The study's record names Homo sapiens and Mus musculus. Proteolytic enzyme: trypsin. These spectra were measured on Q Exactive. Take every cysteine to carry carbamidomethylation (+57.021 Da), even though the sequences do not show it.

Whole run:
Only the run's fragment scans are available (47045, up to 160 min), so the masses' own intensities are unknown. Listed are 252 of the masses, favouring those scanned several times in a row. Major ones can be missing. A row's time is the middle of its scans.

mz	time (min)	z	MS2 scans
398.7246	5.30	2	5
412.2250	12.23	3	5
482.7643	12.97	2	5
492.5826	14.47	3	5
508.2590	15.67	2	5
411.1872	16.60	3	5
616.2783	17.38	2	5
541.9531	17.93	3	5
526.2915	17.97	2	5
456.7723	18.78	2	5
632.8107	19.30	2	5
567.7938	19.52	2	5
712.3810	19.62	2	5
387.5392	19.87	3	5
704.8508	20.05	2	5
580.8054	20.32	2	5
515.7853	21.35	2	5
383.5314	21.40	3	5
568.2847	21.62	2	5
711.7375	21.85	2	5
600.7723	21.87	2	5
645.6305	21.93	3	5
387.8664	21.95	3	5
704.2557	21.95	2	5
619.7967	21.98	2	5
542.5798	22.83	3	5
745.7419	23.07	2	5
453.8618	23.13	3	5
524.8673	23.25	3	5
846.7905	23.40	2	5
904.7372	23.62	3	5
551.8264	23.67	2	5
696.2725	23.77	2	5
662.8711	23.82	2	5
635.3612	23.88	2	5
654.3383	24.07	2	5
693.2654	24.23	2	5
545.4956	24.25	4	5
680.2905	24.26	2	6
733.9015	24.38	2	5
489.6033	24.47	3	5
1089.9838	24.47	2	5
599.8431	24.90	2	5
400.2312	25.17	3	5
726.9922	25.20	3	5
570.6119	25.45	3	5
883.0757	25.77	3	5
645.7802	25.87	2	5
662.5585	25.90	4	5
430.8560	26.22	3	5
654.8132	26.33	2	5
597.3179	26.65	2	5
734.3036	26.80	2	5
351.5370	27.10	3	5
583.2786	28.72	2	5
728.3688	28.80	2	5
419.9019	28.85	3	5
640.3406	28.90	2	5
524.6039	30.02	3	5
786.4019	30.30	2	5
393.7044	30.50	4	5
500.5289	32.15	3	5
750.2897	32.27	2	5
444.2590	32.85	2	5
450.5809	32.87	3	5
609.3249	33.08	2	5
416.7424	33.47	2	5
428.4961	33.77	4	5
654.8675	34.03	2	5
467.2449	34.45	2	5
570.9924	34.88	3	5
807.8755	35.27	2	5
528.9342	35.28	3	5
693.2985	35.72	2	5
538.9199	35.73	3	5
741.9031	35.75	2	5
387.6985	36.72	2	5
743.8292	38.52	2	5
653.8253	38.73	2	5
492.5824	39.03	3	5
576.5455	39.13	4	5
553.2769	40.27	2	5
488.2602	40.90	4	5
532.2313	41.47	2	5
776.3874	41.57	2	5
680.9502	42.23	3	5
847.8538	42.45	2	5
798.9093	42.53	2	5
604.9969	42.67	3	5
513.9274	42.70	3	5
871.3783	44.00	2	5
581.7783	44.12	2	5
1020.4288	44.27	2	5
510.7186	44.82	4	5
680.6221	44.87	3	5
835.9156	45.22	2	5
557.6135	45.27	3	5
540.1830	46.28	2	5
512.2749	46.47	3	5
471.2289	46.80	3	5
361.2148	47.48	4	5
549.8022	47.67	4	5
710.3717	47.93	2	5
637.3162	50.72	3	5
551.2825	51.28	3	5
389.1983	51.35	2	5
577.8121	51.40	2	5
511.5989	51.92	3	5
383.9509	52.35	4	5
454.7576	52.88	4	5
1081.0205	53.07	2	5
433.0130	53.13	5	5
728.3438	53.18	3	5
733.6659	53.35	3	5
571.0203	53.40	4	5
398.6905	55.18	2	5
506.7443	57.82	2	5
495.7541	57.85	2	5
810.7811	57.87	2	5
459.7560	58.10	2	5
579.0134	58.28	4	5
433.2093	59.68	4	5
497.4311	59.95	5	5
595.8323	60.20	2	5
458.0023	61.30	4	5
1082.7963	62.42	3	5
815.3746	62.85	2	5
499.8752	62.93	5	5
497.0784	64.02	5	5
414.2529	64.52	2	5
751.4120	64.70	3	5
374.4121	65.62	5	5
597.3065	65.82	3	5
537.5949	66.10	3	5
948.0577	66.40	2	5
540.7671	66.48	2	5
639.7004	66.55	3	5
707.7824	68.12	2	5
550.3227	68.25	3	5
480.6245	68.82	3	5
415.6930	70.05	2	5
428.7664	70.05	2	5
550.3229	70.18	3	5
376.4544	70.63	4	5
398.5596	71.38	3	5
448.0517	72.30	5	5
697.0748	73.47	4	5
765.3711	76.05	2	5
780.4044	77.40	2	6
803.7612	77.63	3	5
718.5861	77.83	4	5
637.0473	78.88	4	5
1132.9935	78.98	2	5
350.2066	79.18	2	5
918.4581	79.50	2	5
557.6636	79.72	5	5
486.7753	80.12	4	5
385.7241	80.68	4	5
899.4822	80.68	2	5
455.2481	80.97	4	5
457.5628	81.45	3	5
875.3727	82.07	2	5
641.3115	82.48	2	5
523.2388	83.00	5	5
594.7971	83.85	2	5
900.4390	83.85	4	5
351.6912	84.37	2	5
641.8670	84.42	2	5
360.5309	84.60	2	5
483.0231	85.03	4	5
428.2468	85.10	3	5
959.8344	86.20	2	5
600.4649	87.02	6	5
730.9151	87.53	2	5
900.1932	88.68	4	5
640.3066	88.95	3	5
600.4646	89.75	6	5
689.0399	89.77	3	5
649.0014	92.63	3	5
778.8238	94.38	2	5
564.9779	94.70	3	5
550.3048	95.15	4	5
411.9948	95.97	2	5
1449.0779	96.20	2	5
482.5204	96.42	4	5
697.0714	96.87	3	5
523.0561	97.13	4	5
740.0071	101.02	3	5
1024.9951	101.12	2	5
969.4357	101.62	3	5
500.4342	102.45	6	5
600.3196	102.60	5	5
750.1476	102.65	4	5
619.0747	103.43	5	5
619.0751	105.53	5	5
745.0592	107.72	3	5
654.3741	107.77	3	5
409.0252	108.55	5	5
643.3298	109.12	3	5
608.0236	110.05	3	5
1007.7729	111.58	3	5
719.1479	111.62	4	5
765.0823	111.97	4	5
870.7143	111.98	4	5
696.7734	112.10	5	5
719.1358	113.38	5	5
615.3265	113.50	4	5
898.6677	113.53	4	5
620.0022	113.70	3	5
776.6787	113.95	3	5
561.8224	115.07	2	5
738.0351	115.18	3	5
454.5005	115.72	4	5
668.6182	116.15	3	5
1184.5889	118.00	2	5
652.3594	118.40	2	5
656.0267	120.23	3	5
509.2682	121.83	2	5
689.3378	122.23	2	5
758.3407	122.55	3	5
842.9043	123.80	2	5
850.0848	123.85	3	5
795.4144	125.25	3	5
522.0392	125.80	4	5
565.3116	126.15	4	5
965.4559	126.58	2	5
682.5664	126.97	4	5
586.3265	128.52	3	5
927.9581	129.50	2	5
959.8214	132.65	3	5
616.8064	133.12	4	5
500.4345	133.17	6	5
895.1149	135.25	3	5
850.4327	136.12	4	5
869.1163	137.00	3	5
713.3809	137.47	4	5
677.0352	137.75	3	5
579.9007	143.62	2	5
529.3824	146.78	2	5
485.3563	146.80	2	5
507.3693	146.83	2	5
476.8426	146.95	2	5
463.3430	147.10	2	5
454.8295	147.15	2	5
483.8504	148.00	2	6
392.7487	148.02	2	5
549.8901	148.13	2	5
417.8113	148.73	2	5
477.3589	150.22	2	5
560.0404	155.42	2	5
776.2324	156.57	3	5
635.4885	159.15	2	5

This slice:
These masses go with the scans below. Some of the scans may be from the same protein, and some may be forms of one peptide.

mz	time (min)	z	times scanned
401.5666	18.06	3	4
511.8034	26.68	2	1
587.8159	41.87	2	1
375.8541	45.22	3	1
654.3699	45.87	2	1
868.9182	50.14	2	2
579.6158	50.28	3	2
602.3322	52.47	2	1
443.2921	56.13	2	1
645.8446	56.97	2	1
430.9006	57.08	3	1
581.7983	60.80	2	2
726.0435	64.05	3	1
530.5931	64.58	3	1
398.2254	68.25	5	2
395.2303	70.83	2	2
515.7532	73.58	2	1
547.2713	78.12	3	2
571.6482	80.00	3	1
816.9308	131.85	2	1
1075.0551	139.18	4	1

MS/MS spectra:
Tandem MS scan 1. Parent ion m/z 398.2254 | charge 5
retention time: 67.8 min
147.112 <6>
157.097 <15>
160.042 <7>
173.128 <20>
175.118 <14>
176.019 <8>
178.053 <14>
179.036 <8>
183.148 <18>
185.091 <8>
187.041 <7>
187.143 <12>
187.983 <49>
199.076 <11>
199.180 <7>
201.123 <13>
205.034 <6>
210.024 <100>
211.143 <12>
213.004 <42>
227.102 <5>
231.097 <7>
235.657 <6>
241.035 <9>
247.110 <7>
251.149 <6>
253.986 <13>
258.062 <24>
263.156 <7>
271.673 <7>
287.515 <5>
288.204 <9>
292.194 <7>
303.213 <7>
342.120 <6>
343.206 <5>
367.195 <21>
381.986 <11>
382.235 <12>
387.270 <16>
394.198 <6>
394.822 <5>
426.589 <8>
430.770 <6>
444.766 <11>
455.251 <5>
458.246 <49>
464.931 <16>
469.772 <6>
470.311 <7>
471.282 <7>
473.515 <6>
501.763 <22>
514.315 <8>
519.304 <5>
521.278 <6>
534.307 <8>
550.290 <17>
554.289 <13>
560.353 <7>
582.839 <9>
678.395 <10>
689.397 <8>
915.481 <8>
Assignment: PLAKDLLHPSPEEEKRK [0.99]
Identified fragments:
ion	m/z
y1	147.112
a2	183.148
b2	211.143
b5++	263.156
y4-H2O++	271.673
y2	303.213
y9+++	367.195
prec-NH3^5	394.822
b8++	444.766
y7++	458.246
y8++	501.763
y9++	550.290
y4	560.353
y5	689.397
y7	915.481

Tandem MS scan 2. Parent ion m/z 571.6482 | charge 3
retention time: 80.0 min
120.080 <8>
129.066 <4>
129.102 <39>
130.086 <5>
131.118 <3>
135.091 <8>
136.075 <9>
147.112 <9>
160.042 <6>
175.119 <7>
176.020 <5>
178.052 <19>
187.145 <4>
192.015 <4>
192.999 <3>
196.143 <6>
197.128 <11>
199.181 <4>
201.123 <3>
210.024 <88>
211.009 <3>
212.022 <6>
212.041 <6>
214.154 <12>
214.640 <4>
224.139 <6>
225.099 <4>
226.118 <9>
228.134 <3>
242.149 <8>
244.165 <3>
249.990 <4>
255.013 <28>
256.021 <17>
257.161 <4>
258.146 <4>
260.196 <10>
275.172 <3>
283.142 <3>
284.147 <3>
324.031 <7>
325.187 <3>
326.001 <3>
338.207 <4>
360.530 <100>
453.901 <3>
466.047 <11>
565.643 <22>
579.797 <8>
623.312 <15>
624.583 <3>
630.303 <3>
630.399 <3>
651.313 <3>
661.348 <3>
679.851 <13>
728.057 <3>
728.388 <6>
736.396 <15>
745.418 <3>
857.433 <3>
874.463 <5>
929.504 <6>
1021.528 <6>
Assignment: QIILSHFEDKQVQK [0.99]
Identified fragments:
ion	m/z
immonium F	120.080
y1-H2O	129.102
y1-NH3	130.086
y1	147.112
a2	214.154
b2-H2O	224.139
b2	242.149
y2-H2O	257.161
y2-NH3	258.146
y2	275.172
b3-NH3	338.207
prec-H2O+++	565.643
y9++	579.797
y10++	623.312
b11-H2O++	661.348
y11++	679.851
y6-NH3	728.388
y12++	736.396
y6	745.418
y7-NH3	857.433
y7	874.463
y8	1021.528

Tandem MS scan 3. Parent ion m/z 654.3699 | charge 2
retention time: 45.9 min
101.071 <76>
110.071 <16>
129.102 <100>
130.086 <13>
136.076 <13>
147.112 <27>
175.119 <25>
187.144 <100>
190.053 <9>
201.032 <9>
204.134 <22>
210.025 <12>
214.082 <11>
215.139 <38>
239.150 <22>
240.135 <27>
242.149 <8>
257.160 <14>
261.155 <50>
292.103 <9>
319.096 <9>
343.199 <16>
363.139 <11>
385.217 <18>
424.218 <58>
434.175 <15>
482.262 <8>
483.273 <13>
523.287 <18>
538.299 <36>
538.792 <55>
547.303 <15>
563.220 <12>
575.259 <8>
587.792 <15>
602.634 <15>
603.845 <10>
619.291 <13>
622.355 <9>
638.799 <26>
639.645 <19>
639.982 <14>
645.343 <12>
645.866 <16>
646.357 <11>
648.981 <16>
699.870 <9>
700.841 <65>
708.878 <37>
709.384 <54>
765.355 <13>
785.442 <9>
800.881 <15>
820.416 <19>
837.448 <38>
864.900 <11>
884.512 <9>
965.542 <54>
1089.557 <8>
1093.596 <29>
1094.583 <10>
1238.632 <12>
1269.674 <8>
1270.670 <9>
Assignment: TLQKQSVVYGGK [0.99]
Identified fragments:
ion	m/z
immonium Q	101.071
y1-H2O	129.102
y1-NH3	130.086
immonium Y	136.076
y1	147.112
a2	187.144
y2	204.134
b2	215.139
int. LQ	242.149
int. QK	257.160
y3	261.155
b3	343.199
int. QKQ	385.217
y4	424.218
y9++	483.273
y5	523.287
y10-H2O++	538.299
y10-NH3++	538.792
y10++	547.303
y11++	603.845
y6	622.355
y7	709.384
y8-NH3	820.416
y8	837.448
b8	884.512
y9	965.542
y10	1093.596

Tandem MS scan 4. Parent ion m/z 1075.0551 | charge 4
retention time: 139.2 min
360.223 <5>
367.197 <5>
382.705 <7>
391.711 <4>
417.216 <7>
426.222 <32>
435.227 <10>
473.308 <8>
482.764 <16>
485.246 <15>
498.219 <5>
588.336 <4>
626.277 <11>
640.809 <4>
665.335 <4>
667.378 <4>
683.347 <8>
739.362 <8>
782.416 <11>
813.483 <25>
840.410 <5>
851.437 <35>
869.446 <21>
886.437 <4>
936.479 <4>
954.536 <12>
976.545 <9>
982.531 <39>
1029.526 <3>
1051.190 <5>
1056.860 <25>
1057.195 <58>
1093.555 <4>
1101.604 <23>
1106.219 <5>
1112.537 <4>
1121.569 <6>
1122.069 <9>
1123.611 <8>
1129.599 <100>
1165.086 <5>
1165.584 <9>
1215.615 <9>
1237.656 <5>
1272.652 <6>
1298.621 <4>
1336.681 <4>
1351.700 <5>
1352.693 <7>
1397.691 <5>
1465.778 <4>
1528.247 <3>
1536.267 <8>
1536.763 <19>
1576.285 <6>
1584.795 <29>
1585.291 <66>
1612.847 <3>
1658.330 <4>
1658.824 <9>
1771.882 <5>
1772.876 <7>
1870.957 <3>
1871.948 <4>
Assignment: unknown

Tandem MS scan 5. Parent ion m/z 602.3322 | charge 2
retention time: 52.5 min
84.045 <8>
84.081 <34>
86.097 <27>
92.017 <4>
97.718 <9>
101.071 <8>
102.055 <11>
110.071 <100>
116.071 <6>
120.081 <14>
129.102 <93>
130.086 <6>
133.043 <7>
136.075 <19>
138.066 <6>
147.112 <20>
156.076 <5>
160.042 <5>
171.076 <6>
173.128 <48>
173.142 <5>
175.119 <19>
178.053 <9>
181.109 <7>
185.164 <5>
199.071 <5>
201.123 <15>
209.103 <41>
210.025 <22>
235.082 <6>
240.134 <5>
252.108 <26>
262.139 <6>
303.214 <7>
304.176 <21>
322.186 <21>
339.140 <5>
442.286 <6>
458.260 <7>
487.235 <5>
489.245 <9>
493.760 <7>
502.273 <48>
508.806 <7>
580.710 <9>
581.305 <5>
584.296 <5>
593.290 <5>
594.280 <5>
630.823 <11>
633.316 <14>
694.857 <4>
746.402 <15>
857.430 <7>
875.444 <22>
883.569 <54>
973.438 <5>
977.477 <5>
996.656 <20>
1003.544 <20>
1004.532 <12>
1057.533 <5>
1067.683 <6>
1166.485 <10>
Assignment: TVKELGNSLDK [0.99]
Identified fragments:
ion	m/z
immonium E-H2O	84.045
immonium K-NH3	84.081
immonium L/I	86.097
immonium E	102.055
y1-H2O	129.102
y1-NH3	130.086
y1	147.112
a2	173.128
b2	201.123
y2	262.139
b4	458.260
y9-NH3++	493.760
y9++	502.273
y6	633.316
y7	746.402
y8-H2O	857.430
y8	875.444
y9	1003.544
Another precursor seems to contribute: HAIPIIKEKR, 2+, precursor 602.88. Ions: y1 175.119, b2 209.103, y2 303.214, b3 322.186, y7 883.569, y8 996.656, y9 1067.683

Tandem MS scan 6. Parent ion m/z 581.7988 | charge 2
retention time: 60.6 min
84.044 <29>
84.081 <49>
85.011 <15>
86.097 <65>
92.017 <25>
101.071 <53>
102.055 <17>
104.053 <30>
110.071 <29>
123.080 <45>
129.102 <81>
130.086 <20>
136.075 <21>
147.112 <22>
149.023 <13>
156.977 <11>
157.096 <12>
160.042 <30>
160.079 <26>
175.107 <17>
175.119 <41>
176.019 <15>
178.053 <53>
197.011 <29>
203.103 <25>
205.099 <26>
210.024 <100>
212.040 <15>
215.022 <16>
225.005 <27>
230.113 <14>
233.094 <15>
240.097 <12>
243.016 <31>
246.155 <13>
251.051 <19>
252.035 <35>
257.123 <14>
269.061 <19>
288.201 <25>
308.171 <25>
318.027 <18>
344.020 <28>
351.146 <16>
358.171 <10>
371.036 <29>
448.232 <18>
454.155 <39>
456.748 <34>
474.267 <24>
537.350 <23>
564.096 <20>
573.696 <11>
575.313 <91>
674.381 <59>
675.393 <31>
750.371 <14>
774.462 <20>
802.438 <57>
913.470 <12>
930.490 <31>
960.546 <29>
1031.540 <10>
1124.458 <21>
Assignment: MTQQVTGELR [0.99]
Identified fragments:
ion	m/z
immonium E-H2O	84.044
immonium L/I	86.097
immonium Q	101.071
immonium E	102.055
immonium M	104.053
y1	175.119
a2	205.099
b2	233.094
y2	288.201
int. TQQ	358.171
y8-H2O++	456.748
y4	474.267
y5	575.313
y6	674.381
y7	802.438
y8-NH3	913.470
y8	930.490
y9	1031.540

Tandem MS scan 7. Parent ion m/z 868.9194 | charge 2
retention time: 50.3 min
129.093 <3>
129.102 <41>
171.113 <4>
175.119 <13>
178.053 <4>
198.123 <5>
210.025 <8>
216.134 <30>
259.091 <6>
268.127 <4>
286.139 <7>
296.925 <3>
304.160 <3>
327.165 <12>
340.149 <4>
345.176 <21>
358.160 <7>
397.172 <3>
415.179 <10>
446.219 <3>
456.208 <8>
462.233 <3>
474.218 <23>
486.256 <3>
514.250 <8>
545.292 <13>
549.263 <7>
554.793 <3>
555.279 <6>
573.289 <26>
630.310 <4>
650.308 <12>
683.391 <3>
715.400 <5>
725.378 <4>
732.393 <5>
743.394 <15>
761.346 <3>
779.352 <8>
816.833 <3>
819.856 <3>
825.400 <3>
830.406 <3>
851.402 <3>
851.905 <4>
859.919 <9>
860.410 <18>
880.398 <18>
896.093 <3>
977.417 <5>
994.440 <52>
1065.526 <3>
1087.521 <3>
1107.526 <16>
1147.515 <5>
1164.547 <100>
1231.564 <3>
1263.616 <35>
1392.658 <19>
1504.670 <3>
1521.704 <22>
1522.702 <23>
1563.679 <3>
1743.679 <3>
Assignment: SKEEVGINTETSSAER [0.99]
Identified fragments:
ion	m/z
int. GI	171.113
y1	175.119
b2-H2O	198.123
b2	216.134
int. EE	259.091
int. EVG-H2O	268.127
int. EVG	286.139
y2	304.160
b3-H2O	327.165
int. EEV-H2O	340.149
b3	345.176
int. EEV	358.160
int. EEVG	415.179
b4-H2O	456.208
y4	462.233
b4	474.218
int. KEEV	486.256
a5	545.292
y5	549.263
b5-H2O	555.279
b5	573.289
b6	630.310
y6	650.308
a7	715.400
b7-H2O	725.378
b7	743.394
y14++	761.346
y7	779.352
y15++	825.400
prec-H2O++	859.919
prec-NH3++	860.410
y8	880.398
y9-NH3	977.417
y9	994.440
b10	1087.521
y10	1107.526
y11-NH3	1147.515
y11	1164.547
y12	1263.616
y13	1392.658
y14-NH3	1504.670
y14	1521.704
y14 isotope	1522.702

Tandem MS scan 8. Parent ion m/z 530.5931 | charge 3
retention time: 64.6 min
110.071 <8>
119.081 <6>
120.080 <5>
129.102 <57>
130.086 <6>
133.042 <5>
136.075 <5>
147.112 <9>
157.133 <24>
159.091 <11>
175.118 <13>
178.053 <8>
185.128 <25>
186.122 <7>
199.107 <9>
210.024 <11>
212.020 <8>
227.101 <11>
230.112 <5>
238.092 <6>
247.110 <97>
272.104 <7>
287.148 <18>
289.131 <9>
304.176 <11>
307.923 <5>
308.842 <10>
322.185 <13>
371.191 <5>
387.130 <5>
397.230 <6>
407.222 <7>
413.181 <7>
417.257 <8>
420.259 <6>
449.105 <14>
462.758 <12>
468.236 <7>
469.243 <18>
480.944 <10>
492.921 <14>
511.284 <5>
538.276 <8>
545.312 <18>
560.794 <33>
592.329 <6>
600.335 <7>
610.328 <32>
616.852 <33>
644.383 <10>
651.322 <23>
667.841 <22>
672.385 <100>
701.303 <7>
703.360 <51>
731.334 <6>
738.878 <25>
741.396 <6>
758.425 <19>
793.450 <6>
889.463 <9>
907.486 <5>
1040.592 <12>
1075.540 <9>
Assignment: KCPEWMNVQNKR [0.99]
Identified fragments:
ion	m/z
immonium C(cam)	133.042
immonium W	159.091
y1	175.118
b2-NH3	272.104
b2	289.131
y3	417.257
y8++	538.276
y4	545.312
y5	644.383
y10++	651.322
b5	701.303
y11++	731.334
y6-NH3	741.396
y6	758.425
y7	889.463
y8	1075.540

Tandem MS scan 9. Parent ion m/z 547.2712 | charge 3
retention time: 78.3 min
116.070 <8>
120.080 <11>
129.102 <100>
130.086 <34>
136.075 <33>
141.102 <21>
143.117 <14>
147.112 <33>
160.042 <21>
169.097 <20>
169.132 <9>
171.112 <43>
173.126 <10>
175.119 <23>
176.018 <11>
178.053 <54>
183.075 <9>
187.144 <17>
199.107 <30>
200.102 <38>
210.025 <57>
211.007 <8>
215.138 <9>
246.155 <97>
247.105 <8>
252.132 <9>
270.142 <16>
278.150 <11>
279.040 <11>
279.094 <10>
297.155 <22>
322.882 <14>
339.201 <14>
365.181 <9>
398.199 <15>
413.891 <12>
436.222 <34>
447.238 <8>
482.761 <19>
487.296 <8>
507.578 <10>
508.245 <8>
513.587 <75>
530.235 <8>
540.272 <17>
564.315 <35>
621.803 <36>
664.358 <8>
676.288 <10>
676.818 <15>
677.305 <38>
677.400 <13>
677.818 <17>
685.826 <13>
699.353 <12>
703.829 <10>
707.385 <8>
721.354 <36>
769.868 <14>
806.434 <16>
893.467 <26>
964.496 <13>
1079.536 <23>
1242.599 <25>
Assignment: TPAQYDASELKASMK [0.99]
Identified fragments:
ion	m/z
y1-H2O	129.102
y1-NH3	130.086
immonium Y	136.075
int. PA-CO	141.102
y1	147.112
int. PA	169.097
a2	171.112
b2	199.107
int. AQ	200.102
b3-H2O	252.132
b3	270.142
y2	278.150
int. YD	279.094
int. PAQ	297.155
y6++	339.201
y3	365.181
b4	398.199
y4	436.222
y8++	447.238
y9++	482.761
y14+++	513.587
y10++	540.272
y5	564.315
y11++	621.803
b6	676.288
y12-H2O++	676.818
y12-NH3++	677.305
y6	677.400
y12++	685.826
y13++	721.354
y14++	769.868
y7	806.434
y8	893.467
y9	964.496
y10	1079.536
y11	1242.599

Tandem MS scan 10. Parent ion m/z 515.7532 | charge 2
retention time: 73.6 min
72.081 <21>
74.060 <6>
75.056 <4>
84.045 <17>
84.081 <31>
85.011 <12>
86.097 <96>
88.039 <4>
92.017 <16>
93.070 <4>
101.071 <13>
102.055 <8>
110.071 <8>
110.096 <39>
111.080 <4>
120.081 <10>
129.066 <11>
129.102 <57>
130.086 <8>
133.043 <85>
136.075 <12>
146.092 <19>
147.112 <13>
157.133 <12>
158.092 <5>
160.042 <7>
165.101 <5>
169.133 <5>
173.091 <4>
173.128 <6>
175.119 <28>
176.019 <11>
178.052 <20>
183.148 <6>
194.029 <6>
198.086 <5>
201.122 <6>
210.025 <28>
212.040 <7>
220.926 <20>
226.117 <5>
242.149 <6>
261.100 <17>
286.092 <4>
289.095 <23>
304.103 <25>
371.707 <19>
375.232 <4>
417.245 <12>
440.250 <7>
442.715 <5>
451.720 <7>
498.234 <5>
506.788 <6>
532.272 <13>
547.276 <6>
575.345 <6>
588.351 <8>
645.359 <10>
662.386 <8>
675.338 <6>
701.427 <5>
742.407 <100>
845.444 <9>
Assignment: AGCPLDLER [0.99]
Identified fragments:
ion	m/z
immonium E-H2O	84.045
immonium L/I	86.097
immonium D	88.039
a2	101.071
immonium E	102.055
b2	129.066
immonium C(cam)	133.043
y1-NH3	158.092
y1	175.119
a3	261.100
b3	289.095
y6++	371.707
y3	417.245
y7-H2O++	442.715
y7++	451.720
y4	532.272
y5	645.359
y6	742.407

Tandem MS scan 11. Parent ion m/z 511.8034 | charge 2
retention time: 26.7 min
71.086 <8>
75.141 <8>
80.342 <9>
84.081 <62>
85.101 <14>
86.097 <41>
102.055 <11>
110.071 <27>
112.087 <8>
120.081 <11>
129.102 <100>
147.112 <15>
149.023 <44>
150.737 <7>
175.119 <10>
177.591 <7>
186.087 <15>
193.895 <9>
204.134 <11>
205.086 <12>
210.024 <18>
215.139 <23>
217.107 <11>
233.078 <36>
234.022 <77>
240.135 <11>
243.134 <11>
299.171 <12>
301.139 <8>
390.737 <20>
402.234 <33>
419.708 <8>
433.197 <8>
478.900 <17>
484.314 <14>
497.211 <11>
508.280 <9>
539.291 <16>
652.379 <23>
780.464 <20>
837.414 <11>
Assignment: LEKIHPTGK [0.99]
Identified fragments:
ion	m/z
immonium K-NH3	84.081
immonium L/I	86.097
immonium E	102.055
immonium H	110.071
y1-H2O	129.102
y1	147.112
y2	204.134
a2	215.139
b2	243.134
y7++	390.737
y4	402.234
b4	484.314
y5	539.291
y6	652.379
y7	780.464

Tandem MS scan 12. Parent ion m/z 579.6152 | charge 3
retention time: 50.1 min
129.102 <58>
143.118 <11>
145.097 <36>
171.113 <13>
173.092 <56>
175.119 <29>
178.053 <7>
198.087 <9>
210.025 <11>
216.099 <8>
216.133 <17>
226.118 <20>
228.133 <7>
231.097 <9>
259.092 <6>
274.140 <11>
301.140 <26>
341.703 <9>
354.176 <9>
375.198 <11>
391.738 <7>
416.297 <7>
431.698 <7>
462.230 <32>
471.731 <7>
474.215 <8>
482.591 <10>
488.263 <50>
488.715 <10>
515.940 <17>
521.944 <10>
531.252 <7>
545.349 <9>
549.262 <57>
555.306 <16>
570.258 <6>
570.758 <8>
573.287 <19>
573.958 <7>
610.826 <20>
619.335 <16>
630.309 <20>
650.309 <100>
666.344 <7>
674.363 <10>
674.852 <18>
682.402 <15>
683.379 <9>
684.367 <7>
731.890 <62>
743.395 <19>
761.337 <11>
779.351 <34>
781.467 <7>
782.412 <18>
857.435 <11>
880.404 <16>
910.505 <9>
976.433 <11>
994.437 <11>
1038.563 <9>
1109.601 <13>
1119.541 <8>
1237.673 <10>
The same neutral mass as scan 7, at another charge and at about the same time. The peaks in common include scan 7's b7, y1, y4, y5, y6, y7, y8 and y9.
Assignment: SKEEVGINTETSSAER [0.99]
Identified fragments:
ion	m/z
int. GI-CO	143.118
int. GI	171.113
b3++	173.092
y1	175.119
int. NT-H2O	198.087
int. NT	216.099
b2	216.133
int. IN	228.133
int. TE	231.097
int. EE	259.092
y3	375.198
y8-H2O++	431.698
y4	462.230
b4	474.215
y9-H2O++	488.715
y5-H2O	531.252
y5	549.262
b5	573.287
b6	630.309
y6	650.309
b7	743.395
y7-H2O	761.337
y7	779.351
b8	857.435
y8	880.404
y9-H2O	976.433
y9	994.437

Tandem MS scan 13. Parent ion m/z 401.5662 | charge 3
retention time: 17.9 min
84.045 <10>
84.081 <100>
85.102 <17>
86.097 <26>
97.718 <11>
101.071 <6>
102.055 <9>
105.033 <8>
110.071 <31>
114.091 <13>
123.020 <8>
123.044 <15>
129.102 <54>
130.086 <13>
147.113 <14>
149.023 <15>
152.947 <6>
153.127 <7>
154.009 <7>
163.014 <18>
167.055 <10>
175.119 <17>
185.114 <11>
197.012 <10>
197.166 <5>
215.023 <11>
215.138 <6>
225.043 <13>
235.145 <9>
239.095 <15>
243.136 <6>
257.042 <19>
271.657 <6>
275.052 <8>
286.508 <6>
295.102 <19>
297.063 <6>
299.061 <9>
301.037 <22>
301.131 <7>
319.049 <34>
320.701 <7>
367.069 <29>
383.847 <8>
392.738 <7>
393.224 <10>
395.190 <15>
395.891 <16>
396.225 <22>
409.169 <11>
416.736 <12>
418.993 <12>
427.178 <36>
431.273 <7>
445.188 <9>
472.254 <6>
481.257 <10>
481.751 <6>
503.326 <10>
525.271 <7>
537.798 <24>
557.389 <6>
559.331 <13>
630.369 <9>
Assignment: KLETTAQQRK [0.99]
Identified fragments:
ion	m/z
immonium E-H2O	84.045
immonium K-NH3	84.081
immonium L/I	86.097
immonium Q	101.071
immonium E	102.055
y1-H2O	129.102
y1-NH3	130.086
y1	147.113
y4-NH3++	271.657
prec-NH3+++	395.891
prec-NH3+++ isotope	396.225
y7++	416.736
y3	431.273
y8-H2O++	472.254
y8++	481.257
y9++	537.798
y4	559.331
y5	630.369

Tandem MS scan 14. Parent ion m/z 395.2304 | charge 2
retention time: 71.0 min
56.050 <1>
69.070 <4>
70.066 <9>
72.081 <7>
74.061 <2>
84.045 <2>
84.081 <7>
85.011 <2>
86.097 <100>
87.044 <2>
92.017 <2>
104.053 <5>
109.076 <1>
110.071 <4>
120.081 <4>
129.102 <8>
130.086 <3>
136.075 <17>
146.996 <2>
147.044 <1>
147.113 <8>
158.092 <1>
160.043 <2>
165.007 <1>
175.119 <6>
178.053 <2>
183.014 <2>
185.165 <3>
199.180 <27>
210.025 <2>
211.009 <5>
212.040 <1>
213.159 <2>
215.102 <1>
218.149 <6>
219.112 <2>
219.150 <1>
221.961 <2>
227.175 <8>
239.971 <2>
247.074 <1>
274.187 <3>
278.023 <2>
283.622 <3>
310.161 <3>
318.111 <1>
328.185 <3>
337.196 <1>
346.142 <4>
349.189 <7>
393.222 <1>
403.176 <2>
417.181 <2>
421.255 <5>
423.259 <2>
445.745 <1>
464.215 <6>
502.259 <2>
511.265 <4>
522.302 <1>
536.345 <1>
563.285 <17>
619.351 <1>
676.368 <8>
Assignment: ILVDMAK [0.99]
Identified fragments:
ion	m/z
immonium V	72.081
immonium K-NH3	84.081
immonium L/I	86.097
immonium M	104.053
y1-H2O	129.102
y1-NH3	130.086
y1	147.113
int. LV-CO	185.165
a2	199.180
int. LV	213.159
int. VD	215.102
y2	218.149
b2	227.175
int. DM	247.074
int. DMA	318.111
int. LVD	328.185
int. VDM	346.142
y3	349.189
int. VDMA	417.181
b4-H2O	423.259
y4	464.215
y5	563.285
y6	676.368

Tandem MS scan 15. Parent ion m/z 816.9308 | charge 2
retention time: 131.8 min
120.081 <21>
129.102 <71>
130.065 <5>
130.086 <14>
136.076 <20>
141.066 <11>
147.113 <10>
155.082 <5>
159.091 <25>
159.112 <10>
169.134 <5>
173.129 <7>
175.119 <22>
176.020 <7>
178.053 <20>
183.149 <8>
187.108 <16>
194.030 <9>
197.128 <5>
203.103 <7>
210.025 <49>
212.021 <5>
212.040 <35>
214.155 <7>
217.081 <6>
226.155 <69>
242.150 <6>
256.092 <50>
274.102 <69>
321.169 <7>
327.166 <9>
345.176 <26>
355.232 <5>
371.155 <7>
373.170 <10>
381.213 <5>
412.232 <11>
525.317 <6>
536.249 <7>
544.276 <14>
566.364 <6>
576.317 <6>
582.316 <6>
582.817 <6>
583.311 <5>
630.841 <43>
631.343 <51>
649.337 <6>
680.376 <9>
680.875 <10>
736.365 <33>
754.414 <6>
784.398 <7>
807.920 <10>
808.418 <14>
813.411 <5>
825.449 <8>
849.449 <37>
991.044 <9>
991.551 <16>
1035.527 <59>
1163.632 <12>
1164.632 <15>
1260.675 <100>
Assignment: GTDVPKWISIMTER [0.90]
Identified fragments:
ion	m/z
b2-H2O	141.066
immonium W	159.091
int. VP-CO	169.134
y1	175.119
int. VP	197.128
int. TD	217.081
int. PK	226.155
b3-H2O	256.092
b3	274.102
a4	345.176
b4	373.170
int. PKW	412.232
int. PKWI	525.317
y4	536.249
y9++	582.316
y9++ isotope	582.817
y10++	630.841
y10++ isotope	631.343
y5	649.337
y11++	680.376
y11++ isotope	680.875
y6	736.365
b7	784.398
prec-H2O++	807.920
prec-NH3++	808.418
y7	849.449
y8	1035.527
y9	1163.632
y9 isotope	1164.632
y10	1260.675

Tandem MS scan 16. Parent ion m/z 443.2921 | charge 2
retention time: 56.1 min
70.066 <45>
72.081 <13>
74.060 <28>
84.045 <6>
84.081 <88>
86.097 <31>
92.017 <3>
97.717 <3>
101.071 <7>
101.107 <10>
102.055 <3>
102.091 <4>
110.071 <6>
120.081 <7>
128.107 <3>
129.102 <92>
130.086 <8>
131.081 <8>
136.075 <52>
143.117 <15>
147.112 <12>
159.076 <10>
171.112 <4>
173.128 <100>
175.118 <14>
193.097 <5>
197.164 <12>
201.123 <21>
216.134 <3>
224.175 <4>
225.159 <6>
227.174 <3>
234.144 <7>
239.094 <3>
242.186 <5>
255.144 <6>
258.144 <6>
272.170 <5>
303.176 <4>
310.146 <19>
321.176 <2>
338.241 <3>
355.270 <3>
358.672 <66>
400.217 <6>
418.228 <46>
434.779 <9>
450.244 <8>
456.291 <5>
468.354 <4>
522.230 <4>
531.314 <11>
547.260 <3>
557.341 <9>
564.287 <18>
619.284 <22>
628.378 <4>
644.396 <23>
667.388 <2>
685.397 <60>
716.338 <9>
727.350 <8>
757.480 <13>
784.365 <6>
Assignment: KLLLPSSK [0.99]
Identified fragments:
ion	m/z
immonium P	70.066
immonium K-NH3	84.081
immonium L/I	86.097
a1	101.107
y1-H2O	129.102
y1-NH3	130.086
y1	147.112
y2-H2O	216.134
b2-H2O	224.175
b2-NH3	225.159
y2	234.144
b2	242.186
y3	321.176
b3-NH3	338.241
b3	355.270
y4-H2O	400.217
y4	418.228
prec-NH3++	434.779
b4	468.354
y5	531.314
y6	644.396
y7	757.480

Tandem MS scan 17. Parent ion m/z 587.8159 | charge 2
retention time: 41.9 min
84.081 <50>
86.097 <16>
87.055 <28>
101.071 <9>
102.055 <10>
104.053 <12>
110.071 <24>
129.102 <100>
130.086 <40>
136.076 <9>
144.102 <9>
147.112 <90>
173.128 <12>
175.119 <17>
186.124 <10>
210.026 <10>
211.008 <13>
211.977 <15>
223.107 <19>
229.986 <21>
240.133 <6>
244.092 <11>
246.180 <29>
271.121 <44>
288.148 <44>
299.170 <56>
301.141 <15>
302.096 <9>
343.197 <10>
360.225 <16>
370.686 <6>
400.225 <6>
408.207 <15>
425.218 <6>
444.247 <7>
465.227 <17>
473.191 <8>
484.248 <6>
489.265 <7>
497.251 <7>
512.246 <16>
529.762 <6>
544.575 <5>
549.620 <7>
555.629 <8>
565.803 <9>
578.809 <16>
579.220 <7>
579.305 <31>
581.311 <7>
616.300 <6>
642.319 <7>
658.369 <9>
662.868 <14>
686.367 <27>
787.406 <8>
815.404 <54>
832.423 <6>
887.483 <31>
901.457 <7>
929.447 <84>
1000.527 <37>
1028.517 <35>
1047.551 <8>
Assignment: MRPTTVENVK [0.99]
Identified fragments:
ion	m/z
immonium K-NH3	84.081
immonium N	87.055
immonium E	102.055
immonium M	104.053
y1-H2O	129.102
y1-NH3	130.086
y1	147.112
int. EN	244.092
y2	246.180
b2-NH3	271.121
b2	288.148
y3-NH3	343.197
y3	360.225
b7++	408.207
y8++	444.247
b8++	465.227
y4	489.265
prec-H2O++	578.809
prec-NH3++	579.305
a6	658.369
b6	686.367
a7	787.406
b7	815.404
y8	887.483
a8	901.457
b8	929.447
a9	1000.527
b9	1028.517

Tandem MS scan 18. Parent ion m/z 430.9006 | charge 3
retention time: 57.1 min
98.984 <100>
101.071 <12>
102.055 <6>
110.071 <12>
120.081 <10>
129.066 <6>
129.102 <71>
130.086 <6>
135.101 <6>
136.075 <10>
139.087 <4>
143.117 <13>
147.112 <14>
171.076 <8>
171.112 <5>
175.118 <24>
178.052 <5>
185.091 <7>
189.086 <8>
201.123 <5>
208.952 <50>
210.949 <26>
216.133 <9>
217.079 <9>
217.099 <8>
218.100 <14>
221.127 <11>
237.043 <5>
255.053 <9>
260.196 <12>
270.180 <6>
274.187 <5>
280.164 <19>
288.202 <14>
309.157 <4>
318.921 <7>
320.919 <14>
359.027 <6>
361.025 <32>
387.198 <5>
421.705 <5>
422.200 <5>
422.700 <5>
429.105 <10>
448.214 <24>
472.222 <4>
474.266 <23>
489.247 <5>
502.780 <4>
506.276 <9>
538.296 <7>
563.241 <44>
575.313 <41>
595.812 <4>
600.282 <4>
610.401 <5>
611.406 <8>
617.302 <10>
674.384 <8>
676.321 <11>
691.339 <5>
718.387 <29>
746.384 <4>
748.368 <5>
Compared with scan 6, this peptide measures about 128.10 Da heavier. The peaks in common include that scan's y1, y2, y4, y5 and y6.
Assignment: KMTQQVTGELR [0.99]
Identified fragments:
ion	m/z
immonium Q	101.071
immonium E	102.055
y1	175.118
y2	288.202
b5++	309.157
b4-NH3	472.222
y4	474.266
b4	489.247
y5	575.313
b5-NH3	600.282
b5	617.302
y6	674.384

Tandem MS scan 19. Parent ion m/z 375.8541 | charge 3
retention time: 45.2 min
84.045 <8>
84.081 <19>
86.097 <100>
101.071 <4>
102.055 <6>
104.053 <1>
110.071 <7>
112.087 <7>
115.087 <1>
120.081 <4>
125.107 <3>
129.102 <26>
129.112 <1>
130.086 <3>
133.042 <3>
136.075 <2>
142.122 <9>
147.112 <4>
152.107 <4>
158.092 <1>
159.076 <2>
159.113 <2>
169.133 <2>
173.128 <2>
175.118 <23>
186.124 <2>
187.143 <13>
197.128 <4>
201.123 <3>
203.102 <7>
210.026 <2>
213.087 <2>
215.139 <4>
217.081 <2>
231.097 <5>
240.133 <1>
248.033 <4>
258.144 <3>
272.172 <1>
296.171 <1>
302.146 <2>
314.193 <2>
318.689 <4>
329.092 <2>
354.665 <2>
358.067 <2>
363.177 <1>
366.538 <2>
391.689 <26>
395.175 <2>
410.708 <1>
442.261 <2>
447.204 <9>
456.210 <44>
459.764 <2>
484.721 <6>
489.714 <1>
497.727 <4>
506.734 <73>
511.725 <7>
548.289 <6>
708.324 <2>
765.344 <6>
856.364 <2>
Assignment: LTEGCSFRR [0.99]
Identified fragments:
ion	m/z
immonium E-H2O	84.045
immonium L/I	86.097
immonium E	102.055
immonium R-NH3	112.087
immonium F	120.081
immonium R	129.112
immonium C(cam)	133.042
y1-NH3	158.092
y1	175.118
a2	187.143
b2-H2O	197.128
int. TE-CO	203.102
int. TE-H2O	213.087
b2	215.139
int. TE	231.097
y2-NH3	314.193
y5-NH3++	354.665
y5++	363.177
y6++	391.689
y7-H2O++	447.204
y7++	456.210
y8-H2O++	497.727
y8++	506.734
y4-NH3	548.289
y5-NH3	708.324
y6-NH3	765.344

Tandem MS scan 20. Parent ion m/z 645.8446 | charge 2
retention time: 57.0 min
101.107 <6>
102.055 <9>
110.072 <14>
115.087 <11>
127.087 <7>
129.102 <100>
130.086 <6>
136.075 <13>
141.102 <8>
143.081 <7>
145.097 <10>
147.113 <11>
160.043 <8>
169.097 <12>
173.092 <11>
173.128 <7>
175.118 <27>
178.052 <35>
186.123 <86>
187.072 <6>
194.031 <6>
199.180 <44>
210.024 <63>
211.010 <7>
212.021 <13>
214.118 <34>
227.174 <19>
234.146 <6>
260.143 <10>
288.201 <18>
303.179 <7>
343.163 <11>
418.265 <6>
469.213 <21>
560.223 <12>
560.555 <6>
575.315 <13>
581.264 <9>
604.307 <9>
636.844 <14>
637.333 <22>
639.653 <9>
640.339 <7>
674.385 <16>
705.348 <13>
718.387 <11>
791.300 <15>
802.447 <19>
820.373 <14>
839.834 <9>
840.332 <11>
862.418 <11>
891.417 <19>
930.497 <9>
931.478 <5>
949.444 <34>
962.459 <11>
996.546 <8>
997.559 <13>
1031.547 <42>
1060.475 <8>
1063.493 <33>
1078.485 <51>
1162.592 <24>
Same neutral mass as scan 18, in a different charge state and at about the same time. Recurring here: scan 18's y1, y2, y5 and y6.
Assignment: KMTQQVTGELR [0.99]
Identified fragments:
ion	m/z
a1	101.107
immonium E	102.055
y1	175.118
b2	260.143
y2	288.201
y5	575.315
prec-H2O++	636.844
prec-NH3++	637.333
y6	674.385
y7	802.447
y8	930.497
y9	1031.547
y10	1162.592

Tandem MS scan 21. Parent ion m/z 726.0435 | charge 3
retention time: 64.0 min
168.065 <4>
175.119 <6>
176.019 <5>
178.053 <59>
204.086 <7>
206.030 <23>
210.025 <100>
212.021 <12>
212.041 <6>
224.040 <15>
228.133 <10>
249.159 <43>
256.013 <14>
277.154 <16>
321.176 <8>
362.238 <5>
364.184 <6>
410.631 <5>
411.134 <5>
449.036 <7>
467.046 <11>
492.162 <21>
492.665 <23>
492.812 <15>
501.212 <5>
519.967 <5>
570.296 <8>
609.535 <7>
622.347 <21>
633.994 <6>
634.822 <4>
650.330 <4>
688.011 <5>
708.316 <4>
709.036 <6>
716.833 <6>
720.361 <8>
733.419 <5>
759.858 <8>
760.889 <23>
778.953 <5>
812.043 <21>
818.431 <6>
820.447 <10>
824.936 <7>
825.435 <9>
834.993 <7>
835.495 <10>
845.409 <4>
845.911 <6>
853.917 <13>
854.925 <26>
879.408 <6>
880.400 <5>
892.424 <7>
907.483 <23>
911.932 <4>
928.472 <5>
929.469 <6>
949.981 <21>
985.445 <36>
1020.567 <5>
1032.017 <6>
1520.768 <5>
Assignment: LYSYKPCDKISSGSNISKK via the M+1 peak [0.99]
Identified fragments:
ion	m/z
a2	249.159
b2	277.154
y3	362.238
b3	364.184
int. KPCD	501.212
b10++	634.822
y18+++	688.011
y7	733.419
y14++	760.889
y8	820.447
y15++	824.936
y15++ isotope	825.435
y9	907.483
y17++	949.981
y10	1020.567
y14	1520.768

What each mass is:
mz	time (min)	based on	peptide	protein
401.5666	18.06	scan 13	KLETTAQQRK	WRN
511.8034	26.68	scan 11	LEKIHPTGK	RPA3
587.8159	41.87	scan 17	MRPTTVENVK	WRN
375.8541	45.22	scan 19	LTEGCSFRR	RPS27 (or a close relative)
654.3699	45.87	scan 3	TLQKQSVVYGGK	PRPF31
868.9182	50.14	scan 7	SKEEVGINTETSSAER	WRN
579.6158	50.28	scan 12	SKEEVGINTETSSAER	WRN
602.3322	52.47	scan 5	TVKELGNSLDK	PRPF31
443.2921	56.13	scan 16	KLLLPSSK	WRN
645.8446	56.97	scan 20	KMTQQVTGELR	WRN
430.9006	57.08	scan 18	KMTQQVTGELR	WRN
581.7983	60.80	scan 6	MTQQVTGELR	WRN
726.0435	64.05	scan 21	LYSYKPCDKISSGSNISKK via the M+1 peak	WRN
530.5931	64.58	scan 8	KCPEWMNVQNKR	WRN
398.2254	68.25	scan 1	PLAKDLLHPSPEEEKRK	RPS27
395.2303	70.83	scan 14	ILVDMAK	WRN
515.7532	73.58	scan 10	AGCPLDLER	WRN
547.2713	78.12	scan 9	TPAQYDASELKASMK	ANXA2 (or a close relative)
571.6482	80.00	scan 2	QIILSHFEDKQVQK	WRN
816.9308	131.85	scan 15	GTDVPKWISIMTER	ANXA2 (or a close relative)
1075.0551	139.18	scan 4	no label	-

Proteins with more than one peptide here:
- Scans 1 and 19: 2 peptides of Small ribosomal subunit protein eS27 (RPS27, P42677). These scans cover residues 2-18 and 73-81 of its 84 residues. 1 of the peptides could also come from a close relative.
- Scans 2, 6, 7, 8, 10, 12, 13, 14, 16, 17, 18, 20 and 21: 11 peptides of Bifunctional 3'-5' exonuclease/ATP-dependent helicase WRN (WRN, Q14191). These scans cover residues 5-25, 775-785, 911-924, 1073-1080, 1109-1127, 1183-1199, 1297-1305 and 1388-1403 of its 1432 residues.
- Scans 3 and 5: 2 peptides of U4/U6 small nuclear ribonucleoprotein Prp31 (PRPF31, Q8WWY3). These scans cover residues 138-148 and 427-438 of its 499 residues.
- Scans 9 and 15: 2 peptides of Annexin A2 (ANXA2, P07355). These scans cover residues 105-119 and 207-220 of its 339 residues. Each could also come from a close relative.